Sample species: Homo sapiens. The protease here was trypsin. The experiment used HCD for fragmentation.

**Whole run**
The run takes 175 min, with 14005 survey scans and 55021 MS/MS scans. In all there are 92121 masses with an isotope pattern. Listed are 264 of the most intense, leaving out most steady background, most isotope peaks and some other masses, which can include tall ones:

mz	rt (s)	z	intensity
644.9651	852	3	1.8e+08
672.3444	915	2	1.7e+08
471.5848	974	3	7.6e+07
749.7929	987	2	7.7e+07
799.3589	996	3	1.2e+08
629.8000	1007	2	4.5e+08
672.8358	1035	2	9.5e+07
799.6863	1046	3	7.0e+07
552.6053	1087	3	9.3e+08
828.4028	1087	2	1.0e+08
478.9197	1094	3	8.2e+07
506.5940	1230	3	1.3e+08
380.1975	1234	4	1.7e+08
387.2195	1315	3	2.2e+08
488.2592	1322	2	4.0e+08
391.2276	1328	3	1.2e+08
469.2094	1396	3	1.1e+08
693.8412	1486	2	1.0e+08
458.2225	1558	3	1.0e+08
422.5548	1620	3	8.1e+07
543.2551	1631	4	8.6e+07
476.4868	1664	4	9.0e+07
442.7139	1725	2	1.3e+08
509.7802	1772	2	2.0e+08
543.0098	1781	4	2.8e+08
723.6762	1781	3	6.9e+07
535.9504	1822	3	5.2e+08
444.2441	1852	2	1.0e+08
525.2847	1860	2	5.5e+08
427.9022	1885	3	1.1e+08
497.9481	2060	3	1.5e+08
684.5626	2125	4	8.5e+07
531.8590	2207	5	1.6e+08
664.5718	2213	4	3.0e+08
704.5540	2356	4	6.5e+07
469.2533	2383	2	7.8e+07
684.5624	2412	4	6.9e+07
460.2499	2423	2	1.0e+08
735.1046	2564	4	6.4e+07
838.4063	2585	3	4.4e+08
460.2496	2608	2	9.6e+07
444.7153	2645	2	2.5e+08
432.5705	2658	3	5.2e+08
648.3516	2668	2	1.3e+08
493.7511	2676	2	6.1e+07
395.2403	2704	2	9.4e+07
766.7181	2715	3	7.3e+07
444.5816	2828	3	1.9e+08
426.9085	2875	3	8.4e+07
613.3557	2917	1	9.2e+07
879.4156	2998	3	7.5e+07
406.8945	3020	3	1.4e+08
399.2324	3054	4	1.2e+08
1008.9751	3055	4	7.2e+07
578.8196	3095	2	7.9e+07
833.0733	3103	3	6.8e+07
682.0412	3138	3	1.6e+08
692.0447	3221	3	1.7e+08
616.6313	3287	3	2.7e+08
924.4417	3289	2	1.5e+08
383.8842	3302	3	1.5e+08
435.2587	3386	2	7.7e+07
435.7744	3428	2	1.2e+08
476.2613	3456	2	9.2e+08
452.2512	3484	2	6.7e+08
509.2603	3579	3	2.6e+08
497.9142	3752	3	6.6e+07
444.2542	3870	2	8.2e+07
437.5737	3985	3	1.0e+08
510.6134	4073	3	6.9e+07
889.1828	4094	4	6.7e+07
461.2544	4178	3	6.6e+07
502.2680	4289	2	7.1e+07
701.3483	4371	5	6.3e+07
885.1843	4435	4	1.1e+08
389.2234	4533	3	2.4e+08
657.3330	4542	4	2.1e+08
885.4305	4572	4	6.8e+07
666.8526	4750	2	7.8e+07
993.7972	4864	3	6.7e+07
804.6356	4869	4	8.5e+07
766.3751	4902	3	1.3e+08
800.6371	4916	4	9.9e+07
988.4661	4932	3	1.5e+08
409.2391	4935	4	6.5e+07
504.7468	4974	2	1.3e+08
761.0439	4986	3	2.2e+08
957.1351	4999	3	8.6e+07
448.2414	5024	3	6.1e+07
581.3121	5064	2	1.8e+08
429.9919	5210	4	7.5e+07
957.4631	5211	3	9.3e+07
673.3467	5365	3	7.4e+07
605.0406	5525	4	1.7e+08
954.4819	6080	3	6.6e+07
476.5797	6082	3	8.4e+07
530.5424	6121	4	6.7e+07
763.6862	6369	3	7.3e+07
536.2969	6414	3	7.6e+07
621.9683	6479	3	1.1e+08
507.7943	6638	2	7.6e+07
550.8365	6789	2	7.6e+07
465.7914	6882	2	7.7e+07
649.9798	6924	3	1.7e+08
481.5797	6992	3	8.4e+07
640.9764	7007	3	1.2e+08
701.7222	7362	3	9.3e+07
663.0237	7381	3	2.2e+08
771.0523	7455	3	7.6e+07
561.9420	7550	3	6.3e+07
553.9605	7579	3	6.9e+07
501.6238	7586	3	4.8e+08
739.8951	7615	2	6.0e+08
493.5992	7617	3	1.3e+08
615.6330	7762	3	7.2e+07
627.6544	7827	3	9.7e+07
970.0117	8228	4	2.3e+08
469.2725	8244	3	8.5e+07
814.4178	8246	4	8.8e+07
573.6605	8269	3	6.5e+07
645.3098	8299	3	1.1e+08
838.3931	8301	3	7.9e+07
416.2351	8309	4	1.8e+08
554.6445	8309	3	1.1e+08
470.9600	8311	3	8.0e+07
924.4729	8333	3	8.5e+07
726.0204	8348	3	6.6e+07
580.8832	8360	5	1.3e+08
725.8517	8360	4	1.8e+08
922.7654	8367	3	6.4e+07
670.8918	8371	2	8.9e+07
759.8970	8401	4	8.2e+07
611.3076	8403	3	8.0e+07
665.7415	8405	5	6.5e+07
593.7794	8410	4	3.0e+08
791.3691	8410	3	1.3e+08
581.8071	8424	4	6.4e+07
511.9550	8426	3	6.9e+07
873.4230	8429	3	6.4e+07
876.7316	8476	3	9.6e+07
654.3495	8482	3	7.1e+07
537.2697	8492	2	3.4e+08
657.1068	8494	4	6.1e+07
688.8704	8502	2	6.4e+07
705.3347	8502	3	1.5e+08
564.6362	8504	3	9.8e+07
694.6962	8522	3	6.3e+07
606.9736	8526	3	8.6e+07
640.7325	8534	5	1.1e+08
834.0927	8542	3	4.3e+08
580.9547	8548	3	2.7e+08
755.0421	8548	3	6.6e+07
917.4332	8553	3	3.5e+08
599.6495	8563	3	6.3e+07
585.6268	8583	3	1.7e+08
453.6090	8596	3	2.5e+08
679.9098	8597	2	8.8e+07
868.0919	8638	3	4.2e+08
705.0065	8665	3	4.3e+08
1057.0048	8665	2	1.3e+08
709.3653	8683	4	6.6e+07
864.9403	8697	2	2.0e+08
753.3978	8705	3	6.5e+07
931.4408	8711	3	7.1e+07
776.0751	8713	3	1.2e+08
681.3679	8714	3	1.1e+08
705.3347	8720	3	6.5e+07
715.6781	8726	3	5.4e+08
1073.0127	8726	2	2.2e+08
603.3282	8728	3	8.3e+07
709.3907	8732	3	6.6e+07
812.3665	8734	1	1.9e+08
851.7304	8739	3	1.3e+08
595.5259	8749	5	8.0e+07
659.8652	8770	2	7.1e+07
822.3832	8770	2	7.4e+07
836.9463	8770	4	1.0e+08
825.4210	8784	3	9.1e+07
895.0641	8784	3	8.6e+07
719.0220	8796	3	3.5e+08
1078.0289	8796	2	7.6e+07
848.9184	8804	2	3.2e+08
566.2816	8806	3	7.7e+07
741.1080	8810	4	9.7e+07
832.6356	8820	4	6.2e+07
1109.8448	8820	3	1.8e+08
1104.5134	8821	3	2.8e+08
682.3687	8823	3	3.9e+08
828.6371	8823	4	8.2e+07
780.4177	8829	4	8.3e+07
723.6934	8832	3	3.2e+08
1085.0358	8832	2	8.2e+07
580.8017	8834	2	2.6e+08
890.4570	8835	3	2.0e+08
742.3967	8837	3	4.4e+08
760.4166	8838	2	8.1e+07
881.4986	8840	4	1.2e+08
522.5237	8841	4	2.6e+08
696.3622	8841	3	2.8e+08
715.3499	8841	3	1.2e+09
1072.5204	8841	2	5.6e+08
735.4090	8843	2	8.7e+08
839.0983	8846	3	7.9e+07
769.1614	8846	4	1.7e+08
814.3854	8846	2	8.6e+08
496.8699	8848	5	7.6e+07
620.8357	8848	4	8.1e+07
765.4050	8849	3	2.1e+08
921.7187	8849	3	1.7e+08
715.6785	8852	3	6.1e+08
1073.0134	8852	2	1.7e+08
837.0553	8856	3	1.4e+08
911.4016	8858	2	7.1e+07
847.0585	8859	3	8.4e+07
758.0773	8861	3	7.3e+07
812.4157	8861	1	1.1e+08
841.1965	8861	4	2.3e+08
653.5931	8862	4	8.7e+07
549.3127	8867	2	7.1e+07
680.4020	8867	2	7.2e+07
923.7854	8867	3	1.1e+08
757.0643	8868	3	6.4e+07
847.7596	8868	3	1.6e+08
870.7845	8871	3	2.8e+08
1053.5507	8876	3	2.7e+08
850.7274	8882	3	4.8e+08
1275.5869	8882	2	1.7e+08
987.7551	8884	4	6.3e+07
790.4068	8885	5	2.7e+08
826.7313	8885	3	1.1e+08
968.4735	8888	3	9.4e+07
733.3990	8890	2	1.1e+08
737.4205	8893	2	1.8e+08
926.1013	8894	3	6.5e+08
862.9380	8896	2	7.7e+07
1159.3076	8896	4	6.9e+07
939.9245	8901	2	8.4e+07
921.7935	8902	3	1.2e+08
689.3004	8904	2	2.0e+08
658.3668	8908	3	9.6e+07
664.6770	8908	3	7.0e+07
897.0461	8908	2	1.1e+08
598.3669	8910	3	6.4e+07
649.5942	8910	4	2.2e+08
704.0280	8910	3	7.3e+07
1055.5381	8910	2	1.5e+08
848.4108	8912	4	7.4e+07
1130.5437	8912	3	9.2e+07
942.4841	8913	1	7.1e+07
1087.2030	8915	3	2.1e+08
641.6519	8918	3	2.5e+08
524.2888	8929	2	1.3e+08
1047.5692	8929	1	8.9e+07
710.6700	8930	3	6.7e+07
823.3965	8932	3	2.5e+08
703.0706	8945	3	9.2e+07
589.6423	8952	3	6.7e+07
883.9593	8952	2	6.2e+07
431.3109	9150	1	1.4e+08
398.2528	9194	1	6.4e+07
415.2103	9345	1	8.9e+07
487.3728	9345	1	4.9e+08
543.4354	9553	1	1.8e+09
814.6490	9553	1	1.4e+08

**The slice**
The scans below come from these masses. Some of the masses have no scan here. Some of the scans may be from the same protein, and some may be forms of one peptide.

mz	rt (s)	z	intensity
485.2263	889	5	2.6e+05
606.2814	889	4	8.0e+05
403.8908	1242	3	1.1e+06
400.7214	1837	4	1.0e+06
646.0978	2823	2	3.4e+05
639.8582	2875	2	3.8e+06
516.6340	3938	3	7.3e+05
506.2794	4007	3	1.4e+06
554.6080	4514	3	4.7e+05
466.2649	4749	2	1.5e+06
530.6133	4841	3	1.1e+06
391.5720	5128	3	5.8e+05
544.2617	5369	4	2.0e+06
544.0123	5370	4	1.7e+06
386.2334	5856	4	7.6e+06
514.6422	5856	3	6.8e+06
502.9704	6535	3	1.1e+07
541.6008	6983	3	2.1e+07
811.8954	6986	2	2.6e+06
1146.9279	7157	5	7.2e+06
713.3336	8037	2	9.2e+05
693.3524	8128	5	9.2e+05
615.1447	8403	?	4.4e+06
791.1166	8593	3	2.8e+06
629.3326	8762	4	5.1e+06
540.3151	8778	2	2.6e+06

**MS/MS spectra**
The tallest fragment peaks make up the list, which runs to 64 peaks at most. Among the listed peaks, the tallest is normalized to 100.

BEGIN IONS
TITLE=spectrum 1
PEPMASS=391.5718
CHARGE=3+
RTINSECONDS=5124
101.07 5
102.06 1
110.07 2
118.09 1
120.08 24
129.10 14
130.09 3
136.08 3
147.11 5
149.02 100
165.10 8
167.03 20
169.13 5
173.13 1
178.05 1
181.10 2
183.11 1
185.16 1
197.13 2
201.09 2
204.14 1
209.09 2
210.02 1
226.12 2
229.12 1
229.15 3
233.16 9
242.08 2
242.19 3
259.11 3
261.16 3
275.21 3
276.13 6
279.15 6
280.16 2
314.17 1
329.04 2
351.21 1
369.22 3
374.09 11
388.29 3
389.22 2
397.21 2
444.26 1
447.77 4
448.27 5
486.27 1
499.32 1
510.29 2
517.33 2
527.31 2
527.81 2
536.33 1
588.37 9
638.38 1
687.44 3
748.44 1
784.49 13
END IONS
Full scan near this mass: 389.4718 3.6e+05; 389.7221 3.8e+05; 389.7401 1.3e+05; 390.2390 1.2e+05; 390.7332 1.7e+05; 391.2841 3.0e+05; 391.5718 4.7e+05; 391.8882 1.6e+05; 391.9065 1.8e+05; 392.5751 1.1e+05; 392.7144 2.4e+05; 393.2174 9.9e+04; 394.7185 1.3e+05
Call: IFQPVAELKK [99%]
Source protein: ATP-dependent 6-phosphofructokinase, platelet type (PFKP, Q01813)
Ion assignments: 147.11 y1+, 275.21 y2+, 388.29 y3+, 517.33 y4+, 588.37 y5+, 687.44 y6+, 784.49 y7+, 261.16 b2+, 389.22 b3+, 486.27 b4+, 129.10 y1-H2O+, 130.09 y1-NH3+, 499.32 y4-H2O+, 447.77 y8-H2O++, 448.27 y8-NH3++, 233.16 a2+, 314.17 internal AEL, 397.21 internal PVAE, 510.29 internal PVAEL, 638.38 internal PVAELK, 101.07 immonium Q, 102.06 immonium E, 120.08 immonium F

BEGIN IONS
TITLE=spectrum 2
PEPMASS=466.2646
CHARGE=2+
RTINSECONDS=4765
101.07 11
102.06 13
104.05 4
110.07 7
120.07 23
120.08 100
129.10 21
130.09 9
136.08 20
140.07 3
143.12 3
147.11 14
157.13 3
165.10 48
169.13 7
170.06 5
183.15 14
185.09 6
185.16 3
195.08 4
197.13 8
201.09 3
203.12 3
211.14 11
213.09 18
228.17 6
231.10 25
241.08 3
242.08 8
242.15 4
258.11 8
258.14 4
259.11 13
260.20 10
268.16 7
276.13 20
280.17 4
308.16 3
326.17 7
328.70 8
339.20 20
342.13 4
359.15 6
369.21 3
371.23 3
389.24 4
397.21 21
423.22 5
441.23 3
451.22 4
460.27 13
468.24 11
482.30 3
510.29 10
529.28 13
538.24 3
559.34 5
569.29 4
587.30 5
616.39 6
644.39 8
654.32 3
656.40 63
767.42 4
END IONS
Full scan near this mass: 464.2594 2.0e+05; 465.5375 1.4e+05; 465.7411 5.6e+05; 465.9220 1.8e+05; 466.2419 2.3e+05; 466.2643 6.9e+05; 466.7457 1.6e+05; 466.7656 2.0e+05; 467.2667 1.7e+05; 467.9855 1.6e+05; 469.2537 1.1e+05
Call: FQPVAELK [99%]
Source protein: ATP-dependent 6-phosphofructokinase, platelet type (PFKP, Q01813) (or a close relative)
Ion assignments: 147.11 y1+, 260.20 y2+, 389.24 y3+, 460.27 y4+, 559.34 y5+, 656.40 y6+, 328.70 y6++, 276.13 b2+, 129.10 y1-H2O+, 130.09 y1-NH3+, 371.23 y3-H2O+, 259.11 b2-NH3+, 654.32 b6-H2O+, 268.16 internal PVA, 397.21 internal PVAE, 510.29 internal PVAEL, 101.07 immonium Q, 102.06 immonium E, 120.08 immonium F

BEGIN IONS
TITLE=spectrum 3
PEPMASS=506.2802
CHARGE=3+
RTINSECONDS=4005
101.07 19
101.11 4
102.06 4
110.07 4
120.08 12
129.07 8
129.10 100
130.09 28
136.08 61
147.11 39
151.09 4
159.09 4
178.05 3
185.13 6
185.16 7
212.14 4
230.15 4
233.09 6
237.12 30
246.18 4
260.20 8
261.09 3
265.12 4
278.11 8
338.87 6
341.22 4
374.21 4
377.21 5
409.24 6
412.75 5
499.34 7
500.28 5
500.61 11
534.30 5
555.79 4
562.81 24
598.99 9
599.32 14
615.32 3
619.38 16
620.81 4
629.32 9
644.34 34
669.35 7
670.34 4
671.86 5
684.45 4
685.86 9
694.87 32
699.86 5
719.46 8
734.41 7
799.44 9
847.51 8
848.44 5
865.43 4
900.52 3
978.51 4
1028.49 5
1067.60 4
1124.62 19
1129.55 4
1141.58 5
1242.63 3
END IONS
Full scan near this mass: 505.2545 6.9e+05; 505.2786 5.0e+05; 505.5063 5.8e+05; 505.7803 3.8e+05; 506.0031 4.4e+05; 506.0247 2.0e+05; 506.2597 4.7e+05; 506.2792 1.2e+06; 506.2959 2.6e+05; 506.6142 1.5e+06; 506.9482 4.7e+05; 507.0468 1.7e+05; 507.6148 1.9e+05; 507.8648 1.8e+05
Call: KTYGGYQGRVFLK [99%]
Source protein: Hyaluronan and proteoglycan link protein 1 (HAPLN1, P10915)
Ion assignments: 147.11 y1+, 260.20 y2+, 719.46 y6+, 847.51 y7+, 1067.60 y9+, 534.30 y9++, 1124.62 y10+, 562.81 y10++, 644.34 y11++, 694.87 y12++, 230.15 b2+, 555.79 b10++, 629.32 b11++, 685.86 b12++, 129.10 y1-H2O+, 130.09 y1-NH3+, 212.14 b2-H2O+, 620.81 b11-NH3++, 101.11 a1+, 500.28 precursor-H2O+++, 500.61 precursor-NH3+++, 237.12 internal TY-CO, 265.12 internal TY, 278.11 internal YGG, 101.07 immonium Q, 120.08 immonium F, 136.08 immonium Y

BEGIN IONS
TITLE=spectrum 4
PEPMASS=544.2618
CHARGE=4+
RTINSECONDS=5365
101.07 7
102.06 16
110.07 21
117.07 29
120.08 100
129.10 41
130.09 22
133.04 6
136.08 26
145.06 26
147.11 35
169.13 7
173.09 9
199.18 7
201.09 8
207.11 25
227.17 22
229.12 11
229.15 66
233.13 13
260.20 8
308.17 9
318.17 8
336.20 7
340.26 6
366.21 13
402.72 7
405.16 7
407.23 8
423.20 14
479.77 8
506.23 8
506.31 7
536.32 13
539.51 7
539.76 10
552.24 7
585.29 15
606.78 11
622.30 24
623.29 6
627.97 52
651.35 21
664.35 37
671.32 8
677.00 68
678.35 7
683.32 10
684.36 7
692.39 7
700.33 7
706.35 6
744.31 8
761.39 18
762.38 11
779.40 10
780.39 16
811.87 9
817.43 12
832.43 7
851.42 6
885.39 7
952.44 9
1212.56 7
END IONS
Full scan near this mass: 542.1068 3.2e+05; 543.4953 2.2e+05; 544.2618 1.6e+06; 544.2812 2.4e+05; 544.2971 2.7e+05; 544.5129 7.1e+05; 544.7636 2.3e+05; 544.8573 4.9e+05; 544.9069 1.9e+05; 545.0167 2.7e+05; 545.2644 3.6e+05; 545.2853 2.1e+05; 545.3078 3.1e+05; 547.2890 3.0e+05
Call: GSFQERAGKPYC(+57.02)QPC(+57.02)FLK at M+1 [90%]
Source protein: Transforming growth factor beta-1-induced transcript 1 protein (TGFB1I1, O43294)
Ion assignments: 147.11 y1+, 260.20 y2+, 664.35 y5+, 952.44 y7+, 1212.56 y9+, 606.78 y9++, 585.29 y14+++, 627.97 y15+++, 677.00 y16+++, 145.06 b2+, 129.10 y1-H2O+, 130.09 y1-NH3+, 117.07 a2+, 539.51 precursor-H2O++++, 539.76 precursor-NH3++++, 405.16 internal PC(+57.02)F, 101.07 immonium Q, 102.06 immonium E, 120.08 immonium F, 133.04 immonium C(cam), 136.08 immonium Y

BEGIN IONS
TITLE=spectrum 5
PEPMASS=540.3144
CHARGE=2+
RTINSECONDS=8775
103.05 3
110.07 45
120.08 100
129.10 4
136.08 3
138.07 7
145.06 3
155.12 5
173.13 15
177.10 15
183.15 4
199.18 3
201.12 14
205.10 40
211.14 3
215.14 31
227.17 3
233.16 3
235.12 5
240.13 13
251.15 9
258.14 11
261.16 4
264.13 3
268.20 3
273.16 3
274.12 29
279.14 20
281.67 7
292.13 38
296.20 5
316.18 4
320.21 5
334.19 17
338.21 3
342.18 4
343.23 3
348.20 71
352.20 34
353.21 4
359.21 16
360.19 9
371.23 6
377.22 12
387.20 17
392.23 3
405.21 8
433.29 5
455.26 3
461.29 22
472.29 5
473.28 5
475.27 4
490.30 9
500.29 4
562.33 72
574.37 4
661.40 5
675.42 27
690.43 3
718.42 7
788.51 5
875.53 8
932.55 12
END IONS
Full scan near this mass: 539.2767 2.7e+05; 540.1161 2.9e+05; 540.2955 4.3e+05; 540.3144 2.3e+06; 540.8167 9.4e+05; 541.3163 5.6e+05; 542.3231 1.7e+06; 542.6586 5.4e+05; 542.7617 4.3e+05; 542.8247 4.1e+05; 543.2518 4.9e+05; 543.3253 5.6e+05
Call: FGSLLPIHPV [99%]
Source protein: Serine/threonine-protein phosphatase 2A activator (PTPA, Q15257)
Ion assignments: 215.14 y2+, 352.20 y3+, 562.33 y5+, 281.67 y5++, 675.42 y6+, 338.21 y6++, 788.51 y7+, 875.53 y8+, 932.55 y9+, 205.10 b2+, 292.13 b3+, 405.21 b4+, 334.19 y3-H2O+, 274.12 b3-H2O+, 387.20 b4-H2O+, 500.29 b5-H2O+, 177.10 a2+, 264.13 a3+, 377.22 a4+, 145.06 internal GS, 173.13 internal SL-CO, 183.15 internal LP-CO, 199.18 internal LL-CO, 201.12 internal SL, 211.14 internal LP, 227.17 internal LL, 235.12 internal HP, 240.13 internal GSL-H2O, 251.15 internal IH, 258.14 internal GSL, 348.20 internal PIH, 371.23 internal GSLL, 461.29 internal LPIH, 110.07 immonium H, 120.08 immonium F

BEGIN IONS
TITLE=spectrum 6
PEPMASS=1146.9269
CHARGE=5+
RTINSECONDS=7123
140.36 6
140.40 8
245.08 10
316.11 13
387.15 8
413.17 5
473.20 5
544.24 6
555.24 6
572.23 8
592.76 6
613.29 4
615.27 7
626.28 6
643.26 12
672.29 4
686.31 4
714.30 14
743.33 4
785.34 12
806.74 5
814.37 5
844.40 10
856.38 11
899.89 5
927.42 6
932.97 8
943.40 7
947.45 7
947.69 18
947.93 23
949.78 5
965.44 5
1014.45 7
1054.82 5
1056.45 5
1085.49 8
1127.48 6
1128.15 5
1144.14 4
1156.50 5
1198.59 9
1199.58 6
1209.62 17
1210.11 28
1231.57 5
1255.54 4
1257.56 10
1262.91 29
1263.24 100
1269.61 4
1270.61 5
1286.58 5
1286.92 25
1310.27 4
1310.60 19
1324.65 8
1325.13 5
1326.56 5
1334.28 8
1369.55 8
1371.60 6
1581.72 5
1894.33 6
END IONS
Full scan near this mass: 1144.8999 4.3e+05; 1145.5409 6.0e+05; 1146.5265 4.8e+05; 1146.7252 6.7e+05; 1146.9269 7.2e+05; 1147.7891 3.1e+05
Call: no confident match

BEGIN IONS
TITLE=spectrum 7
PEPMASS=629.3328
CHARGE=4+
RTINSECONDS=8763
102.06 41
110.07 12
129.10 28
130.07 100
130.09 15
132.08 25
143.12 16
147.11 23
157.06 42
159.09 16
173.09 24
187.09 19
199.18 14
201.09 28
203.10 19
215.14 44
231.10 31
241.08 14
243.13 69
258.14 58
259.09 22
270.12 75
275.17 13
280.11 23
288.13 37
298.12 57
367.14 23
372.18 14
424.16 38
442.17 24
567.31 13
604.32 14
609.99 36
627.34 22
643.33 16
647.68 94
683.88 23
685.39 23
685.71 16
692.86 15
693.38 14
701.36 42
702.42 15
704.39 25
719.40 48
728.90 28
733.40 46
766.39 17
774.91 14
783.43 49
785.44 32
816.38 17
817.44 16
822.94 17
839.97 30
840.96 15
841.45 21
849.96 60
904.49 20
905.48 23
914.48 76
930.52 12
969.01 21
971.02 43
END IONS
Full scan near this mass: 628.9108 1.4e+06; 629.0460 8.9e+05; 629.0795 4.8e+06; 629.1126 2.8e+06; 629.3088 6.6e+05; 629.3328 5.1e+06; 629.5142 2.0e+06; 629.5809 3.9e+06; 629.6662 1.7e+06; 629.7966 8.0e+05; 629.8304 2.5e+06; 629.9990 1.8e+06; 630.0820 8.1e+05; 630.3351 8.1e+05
Call: EWSGLLEELARNGQIDKEAVQK at M+1 [99%]
Source protein: ATP-dependent 6-phosphofructokinase, platelet type (PFKP, Q01813)
Ion assignments: 147.11 y1+, 275.17 y2+, 817.44 y7+, 930.52 y8+, 693.38 y12++, 728.90 y13++, 785.44 y14++, 849.96 y15++, 914.48 y16++, 609.99 y16+++, 971.02 y17++, 647.68 y17+++, 704.39 y19+++, 733.40 y20+++, 129.10 y1-H2O+, 130.09 y1-NH3+, 258.14 y2-NH3+, 840.96 y15-H2O++, 841.45 y15-NH3++, 905.48 y16-H2O++, 298.12 b2-H2O+, 442.17 b4-H2O+, 102.06 a1+, 288.13 a2+, 173.09 internal EA-CO, 201.09 internal EA, 215.14 internal LE-CO, 231.10 internal EE-CO, 241.08 internal EE-H2O, 243.13 internal LE, 259.09 internal EE, 372.18 internal LEE, 159.09 immonium W

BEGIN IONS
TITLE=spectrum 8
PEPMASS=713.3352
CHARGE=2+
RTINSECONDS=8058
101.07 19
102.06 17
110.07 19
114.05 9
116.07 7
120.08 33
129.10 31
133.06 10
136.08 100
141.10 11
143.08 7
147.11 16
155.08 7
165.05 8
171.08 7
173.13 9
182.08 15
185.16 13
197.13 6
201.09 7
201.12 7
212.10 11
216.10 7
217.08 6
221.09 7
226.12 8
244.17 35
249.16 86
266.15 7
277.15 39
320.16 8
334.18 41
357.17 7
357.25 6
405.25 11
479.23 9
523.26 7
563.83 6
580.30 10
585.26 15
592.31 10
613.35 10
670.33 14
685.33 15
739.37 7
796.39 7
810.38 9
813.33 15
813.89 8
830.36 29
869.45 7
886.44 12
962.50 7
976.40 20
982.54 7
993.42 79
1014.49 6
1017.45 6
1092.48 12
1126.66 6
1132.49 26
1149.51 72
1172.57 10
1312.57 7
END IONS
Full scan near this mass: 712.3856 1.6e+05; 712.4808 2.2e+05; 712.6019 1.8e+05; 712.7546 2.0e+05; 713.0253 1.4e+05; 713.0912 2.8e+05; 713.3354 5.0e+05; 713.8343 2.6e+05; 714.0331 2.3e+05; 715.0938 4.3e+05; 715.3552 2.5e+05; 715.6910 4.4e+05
Call: LYGVYC(+57.02)FRAYN [99%]
Source protein: Hyaluronan and proteoglycan link protein 1 (HAPLN1, P10915)
Ion assignments: 133.06 y1+, 523.26 y4+, 670.33 y5+, 830.36 y6+, 993.42 y7+, 1092.48 y8+, 1149.51 y9+, 1312.57 y10+, 277.15 b2+, 334.18 b3+, 813.33 y6-NH3+, 976.40 y7-NH3+, 1132.49 y9-NH3+, 249.16 a2+, 221.09 internal YG, 320.16 internal YGV, 120.08 immonium F, 136.08 immonium Y

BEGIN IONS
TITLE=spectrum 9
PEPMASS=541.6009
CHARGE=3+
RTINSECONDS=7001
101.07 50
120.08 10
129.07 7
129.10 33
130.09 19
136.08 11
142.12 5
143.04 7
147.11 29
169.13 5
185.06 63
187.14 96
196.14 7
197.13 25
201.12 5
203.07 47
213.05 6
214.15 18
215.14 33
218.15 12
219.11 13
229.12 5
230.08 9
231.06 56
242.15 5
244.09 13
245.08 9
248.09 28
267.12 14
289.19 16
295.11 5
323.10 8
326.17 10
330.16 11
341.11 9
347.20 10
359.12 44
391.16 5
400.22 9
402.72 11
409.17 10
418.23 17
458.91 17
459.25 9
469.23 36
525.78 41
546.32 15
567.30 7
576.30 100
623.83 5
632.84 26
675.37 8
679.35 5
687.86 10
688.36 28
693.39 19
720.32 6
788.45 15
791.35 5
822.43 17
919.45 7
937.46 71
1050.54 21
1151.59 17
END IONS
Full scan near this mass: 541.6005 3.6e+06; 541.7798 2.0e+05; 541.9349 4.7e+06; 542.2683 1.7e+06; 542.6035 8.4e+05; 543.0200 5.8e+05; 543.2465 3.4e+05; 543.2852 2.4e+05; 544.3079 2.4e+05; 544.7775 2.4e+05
Call: DDQITLDEFKEAAK [99%]
Source protein: Visinin-like protein 1 (VSNL1, P62760)
Ion assignments: 147.11 y1+, 218.15 y2+, 289.19 y3+, 418.23 y4+, 546.32 y5+, 693.39 y6+, 347.20 y6++, 822.43 y7+, 937.46 y8+, 469.23 y8++, 1050.54 y9+, 525.78 y9++, 1151.59 y10+, 576.30 y10++, 632.84 y11++, 231.06 b2+, 359.12 b3+, 129.10 y1-H2O+, 130.09 y1-NH3+, 201.12 y2-NH3+, 400.22 y4-H2O+, 402.72 y7-H2O++, 919.45 y8-H2O+, 567.30 y10-H2O++, 687.86 y12-H2O++, 688.36 y12-NH3++, 213.05 b2-H2O+, 341.11 b3-H2O+, 203.07 a2+, 187.14 internal IT-CO, 197.13 internal IT-H2O, 214.15 internal QI-CO, 215.14 internal IT, 229.12 internal LD, 242.15 internal QI, 244.09 internal DQ, 245.08 internal DE, 330.16 internal TLD, 101.07 immonium Q, 120.08 immonium F

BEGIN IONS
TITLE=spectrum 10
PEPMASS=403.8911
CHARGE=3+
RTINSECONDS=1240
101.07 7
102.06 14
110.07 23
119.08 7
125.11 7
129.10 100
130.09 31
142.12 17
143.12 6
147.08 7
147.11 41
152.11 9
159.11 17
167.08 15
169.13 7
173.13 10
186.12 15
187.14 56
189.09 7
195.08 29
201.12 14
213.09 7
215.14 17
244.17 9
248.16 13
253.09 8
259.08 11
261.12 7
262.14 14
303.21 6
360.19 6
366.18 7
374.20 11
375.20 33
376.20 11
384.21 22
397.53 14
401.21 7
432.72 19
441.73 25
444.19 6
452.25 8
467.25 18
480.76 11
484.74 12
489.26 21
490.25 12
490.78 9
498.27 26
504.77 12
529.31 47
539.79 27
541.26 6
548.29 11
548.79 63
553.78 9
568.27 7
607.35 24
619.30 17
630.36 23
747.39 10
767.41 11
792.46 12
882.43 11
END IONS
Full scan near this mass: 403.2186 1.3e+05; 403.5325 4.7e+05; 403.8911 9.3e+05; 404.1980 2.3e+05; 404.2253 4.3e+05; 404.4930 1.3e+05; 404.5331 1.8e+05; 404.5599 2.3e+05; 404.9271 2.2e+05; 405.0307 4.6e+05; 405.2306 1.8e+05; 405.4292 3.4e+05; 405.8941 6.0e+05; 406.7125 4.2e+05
Call: LTIDHTPERK [99%]
Source protein: Protein phosphatase Mn(2+)-dependent 1K (PPM1K, Q8N3J5)
Ion assignments: 147.11 y1+, 303.21 y2+, 529.31 y4+, 630.36 y5+, 767.41 y6+, 384.21 y6++, 882.43 y7+, 441.73 y7++, 498.27 y8++, 548.79 y9++, 215.14 b2+, 129.10 y1-H2O+, 130.09 y1-NH3+, 375.20 y6-H2O++, 432.72 y7-H2O++, 489.26 y8-H2O++, 539.79 y9-H2O++, 187.14 a2+, 253.09 internal DH, 102.06 immonium E, 110.07 immonium H

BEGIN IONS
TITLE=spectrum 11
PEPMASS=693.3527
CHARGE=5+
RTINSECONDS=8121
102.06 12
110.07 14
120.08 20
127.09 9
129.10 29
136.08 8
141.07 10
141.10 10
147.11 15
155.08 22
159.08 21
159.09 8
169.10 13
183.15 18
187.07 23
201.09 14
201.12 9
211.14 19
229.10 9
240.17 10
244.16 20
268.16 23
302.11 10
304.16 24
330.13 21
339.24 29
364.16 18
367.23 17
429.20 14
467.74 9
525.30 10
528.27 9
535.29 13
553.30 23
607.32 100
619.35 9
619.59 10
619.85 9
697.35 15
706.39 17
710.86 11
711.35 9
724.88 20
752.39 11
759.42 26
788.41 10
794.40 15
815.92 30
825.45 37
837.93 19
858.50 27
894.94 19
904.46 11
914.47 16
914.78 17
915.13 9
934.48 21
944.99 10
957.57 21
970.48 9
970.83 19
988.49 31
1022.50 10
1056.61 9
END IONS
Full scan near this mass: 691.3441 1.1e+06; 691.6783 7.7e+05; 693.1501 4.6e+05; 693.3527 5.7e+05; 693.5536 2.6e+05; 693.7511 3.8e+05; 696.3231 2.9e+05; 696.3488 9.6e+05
Call: GEGPIVPAPVKDEGPMVSAPIKDQDPMVPEHPK at M+1 [90%]
Source protein: Microtubule-associated protein 6 (MAP6, Q96JE9)
Ion assignments: 147.11 y1+, 244.16 y2+, 607.32 y5+, 304.16 y5++, 706.39 y6+, 934.48 y8+, 467.74 y8++, 710.86 y12++, 815.92 y14++, 894.94 y16++, 914.47 y25+++, 970.48 y27+++, 187.07 b2+, 553.30 b6+, 129.10 y1-H2O+, 535.29 b6-H2O+, 159.08 a2+, 525.30 a6+, 268.16 internal GPI, 339.24 internal PIK, 364.16 internal PEH, 367.23 internal GPIV, 697.35 internal PIKDQD, 102.06 immonium E, 110.07 immonium H

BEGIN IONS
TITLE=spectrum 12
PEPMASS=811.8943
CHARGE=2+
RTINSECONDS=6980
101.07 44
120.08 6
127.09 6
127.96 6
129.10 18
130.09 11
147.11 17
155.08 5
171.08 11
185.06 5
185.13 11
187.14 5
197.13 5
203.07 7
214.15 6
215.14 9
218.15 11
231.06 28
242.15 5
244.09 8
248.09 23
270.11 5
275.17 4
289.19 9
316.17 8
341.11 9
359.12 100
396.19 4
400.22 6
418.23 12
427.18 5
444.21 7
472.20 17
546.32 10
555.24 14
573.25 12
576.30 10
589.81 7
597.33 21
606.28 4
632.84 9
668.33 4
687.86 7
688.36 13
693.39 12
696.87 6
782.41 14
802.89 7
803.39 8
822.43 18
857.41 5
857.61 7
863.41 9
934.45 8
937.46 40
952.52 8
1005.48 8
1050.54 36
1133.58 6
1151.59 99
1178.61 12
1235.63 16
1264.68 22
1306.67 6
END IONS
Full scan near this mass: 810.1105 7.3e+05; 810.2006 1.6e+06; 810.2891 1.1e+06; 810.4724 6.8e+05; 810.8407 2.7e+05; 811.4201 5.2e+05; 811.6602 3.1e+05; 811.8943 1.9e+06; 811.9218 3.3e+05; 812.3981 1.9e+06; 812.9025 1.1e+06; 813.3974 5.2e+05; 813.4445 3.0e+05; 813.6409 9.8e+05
The same neutral mass as scan 9, at another charge and at about the same time. Shared peaks include that scan's y5+, y6+, y7+, y8+, y9+, y10+, y10++ and y11++.
Call: DDQITLDEFKEAAK [99%]
Source protein: Visinin-like protein 1 (VSNL1, P62760)
Ion assignments: 147.11 y1+, 218.15 y2+, 289.19 y3+, 418.23 y4+, 546.32 y5+, 693.39 y6+, 822.43 y7+, 937.46 y8+, 1050.54 y9+, 1151.59 y10+, 576.30 y10++, 1264.68 y11+, 632.84 y11++, 696.87 y12++, 231.06 b2+, 359.12 b3+, 472.20 b4+, 573.25 b5+, 129.10 y1-H2O+, 130.09 y1-NH3+, 400.22 y4-H2O+, 1133.58 y10-H2O+, 687.86 y12-H2O++, 688.36 y12-NH3++, 341.11 b3-H2O+, 555.24 b5-H2O+, 203.07 a2+, 444.21 a4+, 802.89 precursor-H2O++, 803.39 precursor-NH3++, 187.14 internal IT-CO, 197.13 internal IT-H2O, 214.15 internal QI-CO, 215.14 internal IT, 242.15 internal QI, 244.09 internal DQ, 101.07 immonium Q, 120.08 immonium F

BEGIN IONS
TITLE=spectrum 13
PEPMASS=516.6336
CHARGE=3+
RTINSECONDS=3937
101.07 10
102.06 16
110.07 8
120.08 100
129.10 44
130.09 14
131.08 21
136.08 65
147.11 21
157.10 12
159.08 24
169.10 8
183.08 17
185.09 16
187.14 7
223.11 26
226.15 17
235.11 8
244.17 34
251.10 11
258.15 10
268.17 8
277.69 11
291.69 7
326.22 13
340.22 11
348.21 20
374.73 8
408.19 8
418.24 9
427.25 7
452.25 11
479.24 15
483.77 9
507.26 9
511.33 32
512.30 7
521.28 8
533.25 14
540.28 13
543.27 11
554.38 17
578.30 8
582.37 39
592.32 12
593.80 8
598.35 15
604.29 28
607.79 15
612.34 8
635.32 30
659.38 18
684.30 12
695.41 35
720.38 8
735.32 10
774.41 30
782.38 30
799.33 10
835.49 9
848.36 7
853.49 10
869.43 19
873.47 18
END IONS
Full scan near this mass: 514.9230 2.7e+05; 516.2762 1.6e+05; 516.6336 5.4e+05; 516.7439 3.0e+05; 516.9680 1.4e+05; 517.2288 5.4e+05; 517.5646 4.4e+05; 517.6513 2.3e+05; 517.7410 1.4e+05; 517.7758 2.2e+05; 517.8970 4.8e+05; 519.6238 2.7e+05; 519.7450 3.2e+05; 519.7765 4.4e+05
Call: KRPSLPSSPSPGLPK [99%]
Source protein: Transforming growth factor beta-1-induced transcript 1 protein (TGFB1I1, O43294)
Ion assignments: 147.11 y1+, 244.17 y2+, 511.33 y5+, 598.35 y6+, 695.41 y7+, 348.21 y7++, 483.77 y10++, 582.37 b5+, 291.69 b5++, 340.22 b6++, 853.49 b8+, 427.25 b8++, 129.10 y1-H2O+, 130.09 y1-NH3+, 226.15 y2-H2O+, 374.73 b7-H2O++, 418.24 b8-H2O++, 554.38 a5+, 268.17 internal PGL, 452.25 internal PSPGL
Further peaks fit a co-eluting peptide: RM(+15.99)AGTAFDFENM(+15.99)K, 3+, precursor 517.23. Ions: 408.19 y3+, 533.25 b5+, 604.29 b6+, 684.30 y5+, 799.33 y6+

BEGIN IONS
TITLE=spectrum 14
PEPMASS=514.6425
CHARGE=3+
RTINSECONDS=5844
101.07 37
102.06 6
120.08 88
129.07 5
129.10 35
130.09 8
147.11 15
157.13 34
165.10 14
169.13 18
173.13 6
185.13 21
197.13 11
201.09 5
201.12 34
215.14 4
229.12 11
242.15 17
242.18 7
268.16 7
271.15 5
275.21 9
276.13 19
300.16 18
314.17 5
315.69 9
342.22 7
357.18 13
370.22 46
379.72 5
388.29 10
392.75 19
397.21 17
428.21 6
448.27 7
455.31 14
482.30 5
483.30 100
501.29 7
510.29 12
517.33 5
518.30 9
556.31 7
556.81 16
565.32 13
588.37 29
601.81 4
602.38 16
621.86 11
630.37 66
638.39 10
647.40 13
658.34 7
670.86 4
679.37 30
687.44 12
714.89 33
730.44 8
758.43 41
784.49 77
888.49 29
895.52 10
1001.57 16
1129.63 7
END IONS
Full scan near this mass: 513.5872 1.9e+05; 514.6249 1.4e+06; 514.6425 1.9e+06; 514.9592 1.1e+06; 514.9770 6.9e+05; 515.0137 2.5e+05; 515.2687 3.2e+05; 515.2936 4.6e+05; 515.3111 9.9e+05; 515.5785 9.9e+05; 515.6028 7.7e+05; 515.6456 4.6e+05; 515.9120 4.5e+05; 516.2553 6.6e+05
Against scan 1, this peptide measures about 369.21 Da heavier. Shared peaks include scan 1's y1+, y2+, y3+, y4+, y5+, y6+ and y7+. Moved by the same mass: scan 1's b2+ to 630.37 (b5+ here), b3+ to 758.43 (b6+ here).
Call: RNVIFQPVAELKK [99%]
Source protein: ATP-dependent 6-phosphofructokinase, platelet type (PFKP, Q01813)
Ion assignments: 147.11 y1+, 275.21 y2+, 388.29 y3+, 517.33 y4+, 588.37 y5+, 687.44 y6+, 784.49 y7+, 392.75 y7++, 271.15 b2+, 370.22 b3+, 483.30 b4+, 630.37 b5+, 315.69 b5++, 758.43 b6+, 379.72 b6++, 129.10 y1-H2O+, 130.09 y1-NH3+, 895.52 y8-NH3+, 448.27 y8-NH3++, 342.22 a3+, 455.31 a4+, 602.38 a5+, 730.44 a6+, 169.13 internal PV-CO, 197.13 internal PV, 201.09 internal AE, 242.18 internal LK, 268.16 internal PVA, 276.13 internal FQ, 300.16 internal VAE, 314.17 internal AEL, 397.21 internal PVAE, 510.29 internal PVAEL, 638.39 internal PVAELK, 101.07 immonium Q, 102.06 immonium E, 120.08 immonium F

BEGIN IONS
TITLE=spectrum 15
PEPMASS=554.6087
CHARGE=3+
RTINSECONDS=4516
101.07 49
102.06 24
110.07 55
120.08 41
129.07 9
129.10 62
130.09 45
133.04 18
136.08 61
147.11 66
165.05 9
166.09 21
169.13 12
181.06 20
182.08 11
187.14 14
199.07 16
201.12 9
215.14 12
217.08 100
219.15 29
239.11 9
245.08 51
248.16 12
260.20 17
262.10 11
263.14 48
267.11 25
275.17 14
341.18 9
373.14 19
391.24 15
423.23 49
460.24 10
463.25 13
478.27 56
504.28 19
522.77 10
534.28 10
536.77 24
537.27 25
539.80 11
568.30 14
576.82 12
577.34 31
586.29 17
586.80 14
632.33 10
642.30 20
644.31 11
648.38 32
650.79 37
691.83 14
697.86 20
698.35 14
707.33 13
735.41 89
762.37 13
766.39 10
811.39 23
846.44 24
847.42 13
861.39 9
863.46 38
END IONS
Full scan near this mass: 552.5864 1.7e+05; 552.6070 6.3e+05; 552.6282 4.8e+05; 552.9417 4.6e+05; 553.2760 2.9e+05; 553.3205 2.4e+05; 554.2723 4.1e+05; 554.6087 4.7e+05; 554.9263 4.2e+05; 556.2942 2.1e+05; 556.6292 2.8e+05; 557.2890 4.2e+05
Call: HEC(+57.02)PFGRSSIELTK at M+1 [80%]
Source protein: Engulfment and cell motility protein 1 (ELMO1, Q92556), if the peptide is right
Ion assignments: 147.11 y1+, 248.16 y2+, 697.86 y12++, 762.37 y13++, 267.11 b2+, 650.79 b11++, 707.33 b12++, 129.10 y1-H2O+, 130.09 y1-NH3+, 239.11 a2+, 102.06 immonium E, 110.07 immonium H, 120.08 immonium F, 133.04 immonium C(cam)

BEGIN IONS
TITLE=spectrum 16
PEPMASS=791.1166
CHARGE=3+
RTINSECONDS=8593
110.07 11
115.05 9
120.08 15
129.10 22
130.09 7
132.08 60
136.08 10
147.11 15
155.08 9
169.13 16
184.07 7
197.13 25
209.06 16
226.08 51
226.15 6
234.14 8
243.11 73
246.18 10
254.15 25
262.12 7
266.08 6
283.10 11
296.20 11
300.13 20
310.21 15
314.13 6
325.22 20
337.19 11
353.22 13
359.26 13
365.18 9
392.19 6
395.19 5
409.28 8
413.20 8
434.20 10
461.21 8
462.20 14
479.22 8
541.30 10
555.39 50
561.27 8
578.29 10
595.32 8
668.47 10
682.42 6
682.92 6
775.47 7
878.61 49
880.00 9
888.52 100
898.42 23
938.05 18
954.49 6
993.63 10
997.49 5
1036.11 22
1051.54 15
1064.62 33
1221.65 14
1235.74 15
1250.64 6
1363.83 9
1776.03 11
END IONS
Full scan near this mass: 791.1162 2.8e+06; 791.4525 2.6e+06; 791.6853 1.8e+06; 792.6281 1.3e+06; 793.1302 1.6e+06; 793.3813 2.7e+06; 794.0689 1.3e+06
Call: NQGPVVPESVKNQDPILPVLVK at M+1 [99%]
Source protein: Microtubule-associated protein 6 (MAP6, Q96JE9)
Ion assignments: 147.11 y1+, 246.18 y2+, 359.26 y3+, 555.39 y5+, 668.47 y6+, 878.61 y8+, 993.63 y9+, 1235.74 y11+, 1363.83 y12+, 682.42 y12++, 775.47 y14++, 1776.03 y16+, 888.52 y16++, 938.05 y17++, 1036.11 y19++, 1064.62 y20++, 243.11 b2+, 300.13 b3+, 595.32 b6+, 129.10 y1-H2O+, 130.09 y1-NH3+, 880.00 y16-NH3++, 226.08 b2-NH3+, 283.10 b3-NH3+, 479.22 b5-NH3+, 578.29 b6-NH3+, 155.08 internal GP, 169.13 internal PV-CO, 197.13 internal PV, 254.15 internal GPV, 296.20 internal PVV, 310.21 internal LPV, 314.13 internal PES, 353.22 internal GPVV, 409.28 internal PVLV, 413.20 internal VPES, 541.30 internal PESVK

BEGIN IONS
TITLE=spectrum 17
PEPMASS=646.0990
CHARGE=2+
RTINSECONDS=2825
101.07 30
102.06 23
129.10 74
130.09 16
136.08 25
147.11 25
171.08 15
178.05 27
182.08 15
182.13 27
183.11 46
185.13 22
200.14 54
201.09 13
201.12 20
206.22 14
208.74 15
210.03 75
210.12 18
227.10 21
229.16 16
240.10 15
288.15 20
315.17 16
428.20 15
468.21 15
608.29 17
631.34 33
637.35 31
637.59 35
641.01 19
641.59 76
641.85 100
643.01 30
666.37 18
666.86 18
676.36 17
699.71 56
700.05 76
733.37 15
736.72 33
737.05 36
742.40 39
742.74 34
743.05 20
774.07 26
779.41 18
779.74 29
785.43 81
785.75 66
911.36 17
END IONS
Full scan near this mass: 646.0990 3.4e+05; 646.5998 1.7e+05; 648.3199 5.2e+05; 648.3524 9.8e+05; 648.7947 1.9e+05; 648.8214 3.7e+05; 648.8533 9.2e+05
Call: no confident match

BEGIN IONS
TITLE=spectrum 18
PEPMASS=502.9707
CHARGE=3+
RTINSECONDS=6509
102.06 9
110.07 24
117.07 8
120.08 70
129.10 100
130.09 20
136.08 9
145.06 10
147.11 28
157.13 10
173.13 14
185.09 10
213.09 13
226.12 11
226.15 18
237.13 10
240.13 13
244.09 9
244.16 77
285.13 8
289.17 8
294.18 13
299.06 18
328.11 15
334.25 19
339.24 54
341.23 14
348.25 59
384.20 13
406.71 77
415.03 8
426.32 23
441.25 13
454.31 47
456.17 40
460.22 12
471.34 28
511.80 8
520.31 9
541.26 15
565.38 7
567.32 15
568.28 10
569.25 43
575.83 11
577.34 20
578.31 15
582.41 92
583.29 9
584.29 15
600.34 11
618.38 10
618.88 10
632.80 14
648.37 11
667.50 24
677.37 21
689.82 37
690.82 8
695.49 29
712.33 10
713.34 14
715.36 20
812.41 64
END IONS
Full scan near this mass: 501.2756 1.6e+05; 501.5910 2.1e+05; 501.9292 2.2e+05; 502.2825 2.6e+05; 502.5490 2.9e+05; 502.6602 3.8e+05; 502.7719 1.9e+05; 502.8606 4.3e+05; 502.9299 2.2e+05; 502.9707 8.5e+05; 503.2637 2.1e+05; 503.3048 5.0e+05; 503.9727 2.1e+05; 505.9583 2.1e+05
Call: RLAIKLPDDQIPK [99%]
Source protein: ATP-dependent 6-phosphofructokinase, platelet type (PFKP, Q01813)
Ion assignments: 147.11 y1+, 244.16 y2+, 600.34 y5+, 715.36 y6+, 812.41 y7+, 406.71 y7++, 341.23 b3+, 454.31 b4+, 582.41 b5+, 695.49 b6+, 348.25 b6++, 511.80 b9++, 575.83 b10++, 129.10 y1-H2O+, 130.09 y1-NH3+, 226.15 y2-H2O+, 565.38 b5-NH3+, 339.24 b6-H2O++, 567.32 b10-NH3++, 426.32 a4+, 667.50 a6+, 185.09 internal PD-CO, 213.09 internal PD, 244.09 internal DQ, 328.11 internal PDD, 456.17 internal PDDQ, 569.25 internal PDDQI

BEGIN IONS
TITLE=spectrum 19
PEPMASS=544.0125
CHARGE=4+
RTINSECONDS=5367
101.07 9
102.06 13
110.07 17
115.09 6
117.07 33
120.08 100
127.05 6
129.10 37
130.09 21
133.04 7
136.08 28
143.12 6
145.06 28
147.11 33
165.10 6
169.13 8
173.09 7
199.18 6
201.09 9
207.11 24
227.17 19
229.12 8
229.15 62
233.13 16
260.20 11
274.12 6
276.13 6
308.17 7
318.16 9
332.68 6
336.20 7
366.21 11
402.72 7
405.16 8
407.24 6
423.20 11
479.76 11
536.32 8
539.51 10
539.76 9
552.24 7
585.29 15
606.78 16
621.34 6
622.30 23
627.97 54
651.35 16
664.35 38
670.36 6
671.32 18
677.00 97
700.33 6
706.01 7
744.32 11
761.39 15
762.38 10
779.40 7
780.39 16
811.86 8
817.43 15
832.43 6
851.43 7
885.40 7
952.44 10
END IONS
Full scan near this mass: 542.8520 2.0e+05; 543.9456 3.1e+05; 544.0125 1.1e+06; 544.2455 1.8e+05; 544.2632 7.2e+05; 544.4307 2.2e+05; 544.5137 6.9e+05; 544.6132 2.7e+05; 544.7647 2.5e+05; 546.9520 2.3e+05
Call: GSFQERAGKPYC(+57.02)QPC(+57.02)FLK [99%]
Source protein: Transforming growth factor beta-1-induced transcript 1 protein (TGFB1I1, O43294)
Ion assignments: 147.11 y1+, 260.20 y2+, 664.35 y5+, 332.68 y5++, 952.44 y7+, 606.78 y9++, 585.29 y14+++, 627.97 y15+++, 677.00 y16+++, 706.01 y17+++, 145.06 b2+, 129.10 y1-H2O+, 130.09 y1-NH3+, 127.05 b2-H2O+, 274.12 b3-H2O+, 117.07 a2+, 539.51 precursor-H2O++++, 539.76 precursor-NH3++++, 276.13 internal FQ, 405.16 internal PC(+57.02)F, 101.07 immonium Q, 102.06 immonium E, 120.08 immonium F, 133.04 immonium C(cam), 136.08 immonium Y

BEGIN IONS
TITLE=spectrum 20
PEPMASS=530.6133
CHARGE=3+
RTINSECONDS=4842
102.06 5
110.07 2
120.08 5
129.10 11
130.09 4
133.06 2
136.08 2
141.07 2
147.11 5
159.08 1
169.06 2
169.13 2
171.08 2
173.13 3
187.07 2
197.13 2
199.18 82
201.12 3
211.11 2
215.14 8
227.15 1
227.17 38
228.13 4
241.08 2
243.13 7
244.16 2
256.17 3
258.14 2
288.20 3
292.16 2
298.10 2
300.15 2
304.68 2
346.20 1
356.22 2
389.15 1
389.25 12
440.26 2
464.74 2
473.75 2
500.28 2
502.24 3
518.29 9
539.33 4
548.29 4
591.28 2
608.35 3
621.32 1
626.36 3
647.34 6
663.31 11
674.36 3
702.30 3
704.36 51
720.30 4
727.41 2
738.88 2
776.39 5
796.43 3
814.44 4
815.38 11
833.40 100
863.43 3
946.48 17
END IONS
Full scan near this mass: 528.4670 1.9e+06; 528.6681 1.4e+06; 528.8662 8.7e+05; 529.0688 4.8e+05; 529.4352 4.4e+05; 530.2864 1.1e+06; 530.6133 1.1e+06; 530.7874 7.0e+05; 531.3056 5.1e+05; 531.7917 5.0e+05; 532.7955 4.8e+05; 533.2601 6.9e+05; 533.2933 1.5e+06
Call: SPRVVSTSLDC(+57.02)LQK [99%]
Source protein: Brefeldin A-inhibited guanine nucleotide-exchange protein 2 (ARFGEF2, Q9Y6D5)
Ion assignments: 147.11 y1+, 548.29 y4+, 663.31 y5+, 776.39 y6+, 863.43 y7+, 440.26 b4+, 539.33 b5+, 626.36 b6+, 727.41 b7+, 814.44 b8+, 129.10 y1-H2O+, 130.09 y1-NH3+, 258.14 y2-NH3+, 608.35 b6-H2O+, 304.68 b6-H2O++, 796.43 b8-H2O+

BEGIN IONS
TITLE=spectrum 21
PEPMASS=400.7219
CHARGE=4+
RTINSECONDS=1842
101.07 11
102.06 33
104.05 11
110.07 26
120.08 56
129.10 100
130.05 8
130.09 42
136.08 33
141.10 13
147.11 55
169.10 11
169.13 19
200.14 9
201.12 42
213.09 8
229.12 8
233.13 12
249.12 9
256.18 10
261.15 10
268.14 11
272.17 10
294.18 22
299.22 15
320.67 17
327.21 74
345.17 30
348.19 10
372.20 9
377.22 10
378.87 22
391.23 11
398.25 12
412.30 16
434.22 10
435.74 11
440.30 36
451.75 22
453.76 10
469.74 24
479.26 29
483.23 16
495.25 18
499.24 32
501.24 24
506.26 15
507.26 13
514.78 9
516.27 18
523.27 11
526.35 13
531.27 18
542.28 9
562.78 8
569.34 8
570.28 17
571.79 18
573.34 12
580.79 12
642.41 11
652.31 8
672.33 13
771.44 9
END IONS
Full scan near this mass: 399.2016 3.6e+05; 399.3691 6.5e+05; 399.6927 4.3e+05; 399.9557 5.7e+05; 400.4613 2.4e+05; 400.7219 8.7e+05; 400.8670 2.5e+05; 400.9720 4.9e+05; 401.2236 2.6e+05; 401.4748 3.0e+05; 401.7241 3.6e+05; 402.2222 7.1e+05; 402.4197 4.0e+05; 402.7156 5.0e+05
Call: RVALEEMENKPRK [99%]
Source protein: E3 ubiquitin-protein ligase UBR4 (UBR4, Q5T4S7)
Ion assignments: 147.11 y1+, 771.44 y6+, 451.75 y7++, 516.27 y8++, 580.79 y9++, 256.18 b2+, 327.21 b3+, 440.30 b4+, 569.34 b5+, 129.10 y1-H2O+, 130.09 y1-NH3+, 377.22 y6-H2O++, 571.79 y9-H2O++, 120.08 b2-NH3++, 299.22 a3+, 412.30 a4+, 102.06 immonium E, 104.05 immonium M

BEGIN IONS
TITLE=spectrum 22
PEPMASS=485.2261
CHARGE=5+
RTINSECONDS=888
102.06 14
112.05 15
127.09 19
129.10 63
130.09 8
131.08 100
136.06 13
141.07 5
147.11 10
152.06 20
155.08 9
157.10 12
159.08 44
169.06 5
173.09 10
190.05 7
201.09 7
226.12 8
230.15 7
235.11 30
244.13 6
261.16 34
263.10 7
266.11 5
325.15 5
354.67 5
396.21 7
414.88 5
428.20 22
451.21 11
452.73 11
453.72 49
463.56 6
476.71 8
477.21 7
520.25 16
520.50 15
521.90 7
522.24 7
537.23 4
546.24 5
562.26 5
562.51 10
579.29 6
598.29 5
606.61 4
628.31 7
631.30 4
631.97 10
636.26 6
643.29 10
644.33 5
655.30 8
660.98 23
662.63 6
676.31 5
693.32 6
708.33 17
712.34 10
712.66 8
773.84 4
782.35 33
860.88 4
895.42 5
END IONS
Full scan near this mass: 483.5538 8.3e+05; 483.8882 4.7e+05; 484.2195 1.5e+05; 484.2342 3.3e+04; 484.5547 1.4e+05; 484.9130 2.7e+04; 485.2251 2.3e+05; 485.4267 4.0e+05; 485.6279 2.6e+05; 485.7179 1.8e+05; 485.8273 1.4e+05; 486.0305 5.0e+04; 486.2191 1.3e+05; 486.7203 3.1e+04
Call: SAEGPSTTKPDDKEQSKEMN(+0.98)NK [95%]
Source protein: Microtubule-associated protein 6 (MAP6, Q96JE9)
Ion assignments: 147.11 y1+, 261.16 y2+, 131.08 y2++, 636.26 y5+, 676.31 y11++, 451.21 y11+++, 782.35 y13++, 521.90 y13+++, 598.29 y15+++, 631.97 y16+++, 660.98 y17+++, 693.32 y18+++, 712.34 y19+++, 159.08 b2+, 129.10 y1-H2O+, 130.09 y1-NH3+, 244.13 y2-NH3+, 546.24 y9-NH3++, 773.84 y13-NH3++, 141.07 b2-H2O+, 102.06 immonium E, 522.24 y13+++ isotope

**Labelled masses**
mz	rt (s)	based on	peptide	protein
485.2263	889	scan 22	SAEGPSTTKPDDKEQSKEMN(+0.98)NK	MAP6
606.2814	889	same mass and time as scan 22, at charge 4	SAEGPSTTKPDDKEQSKEMN(+0.98)NK	MAP6
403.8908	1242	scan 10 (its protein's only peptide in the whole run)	LTIDHTPERK	PPM1K (rests on one peptide)
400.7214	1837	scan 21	RVALEEMENKPRK	UBR4
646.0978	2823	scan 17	not assigned	-
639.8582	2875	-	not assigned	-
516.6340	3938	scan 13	KRPSLPSSPSPGLPK	TGFB1I1
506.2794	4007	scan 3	KTYGGYQGRVFLK	HAPLN1
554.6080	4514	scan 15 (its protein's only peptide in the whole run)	HEC(+57.02)PFGRSSIELTK at M+1 (uncertain)	ELMO1, if the peptide is right (rests on one peptide)
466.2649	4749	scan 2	FQPVAELK	PFKP (or a close relative)
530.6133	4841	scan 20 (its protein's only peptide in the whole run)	SPRVVSTSLDC(+57.02)LQK	ARFGEF2 (rests on one peptide)
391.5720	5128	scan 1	IFQPVAELKK	PFKP
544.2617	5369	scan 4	GSFQERAGKPYC(+57.02)QPC(+57.02)FLK at M+1	TGFB1I1
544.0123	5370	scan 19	GSFQERAGKPYC(+57.02)QPC(+57.02)FLK	TGFB1I1
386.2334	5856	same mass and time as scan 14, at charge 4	RNVIFQPVAELKK	PFKP
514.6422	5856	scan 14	RNVIFQPVAELKK	PFKP
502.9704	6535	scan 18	RLAIKLPDDQIPK	PFKP
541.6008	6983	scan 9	DDQITLDEFKEAAK	VSNL1
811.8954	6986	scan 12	DDQITLDEFKEAAK	VSNL1
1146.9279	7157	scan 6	not assigned	-
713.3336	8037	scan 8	LYGVYC(+57.02)FRAYN	HAPLN1
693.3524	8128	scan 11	GEGPIVPAPVKDEGPMVSAPIKDQDPMVPEHPK at M+1	MAP6
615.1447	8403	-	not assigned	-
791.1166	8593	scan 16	NQGPVVPESVKNQDPILPVLVK at M+1	MAP6
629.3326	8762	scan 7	EWSGLLEELARNGQIDKEAVQK at M+1	PFKP
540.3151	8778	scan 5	FGSLLPIHPV	PTPA

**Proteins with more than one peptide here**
- Scans 1, 2, 7, 14 and 18: 5 peptides of ATP-dependent 6-phosphofructokinase, platelet type (PFKP, Q01813). These scans cover residues 140-161, 396-408 and 725-737 of its 784 residues. 1 of the peptides could also come from a close relative.
- Scans 3 and 8: 2 peptides of Hyaluronan and proteoglycan link protein 1 (HAPLN1, P10915). These scans cover residues 103-115 and 344-354 of its 354 residues.
- Scans 4, 13 and 19: 2 peptides of Transforming growth factor beta-1-induced transcript 1 protein (TGFB1I1, O43294). These scans cover residues 134-148 and 441-458 of its 461 residues.
- Scans 11, 16 and 22: 3 peptides of Microtubule-associated protein 6 (MAP6, Q96JE9). These scans cover residues 412-433, 616-648 and 704-725 of its 813 residues.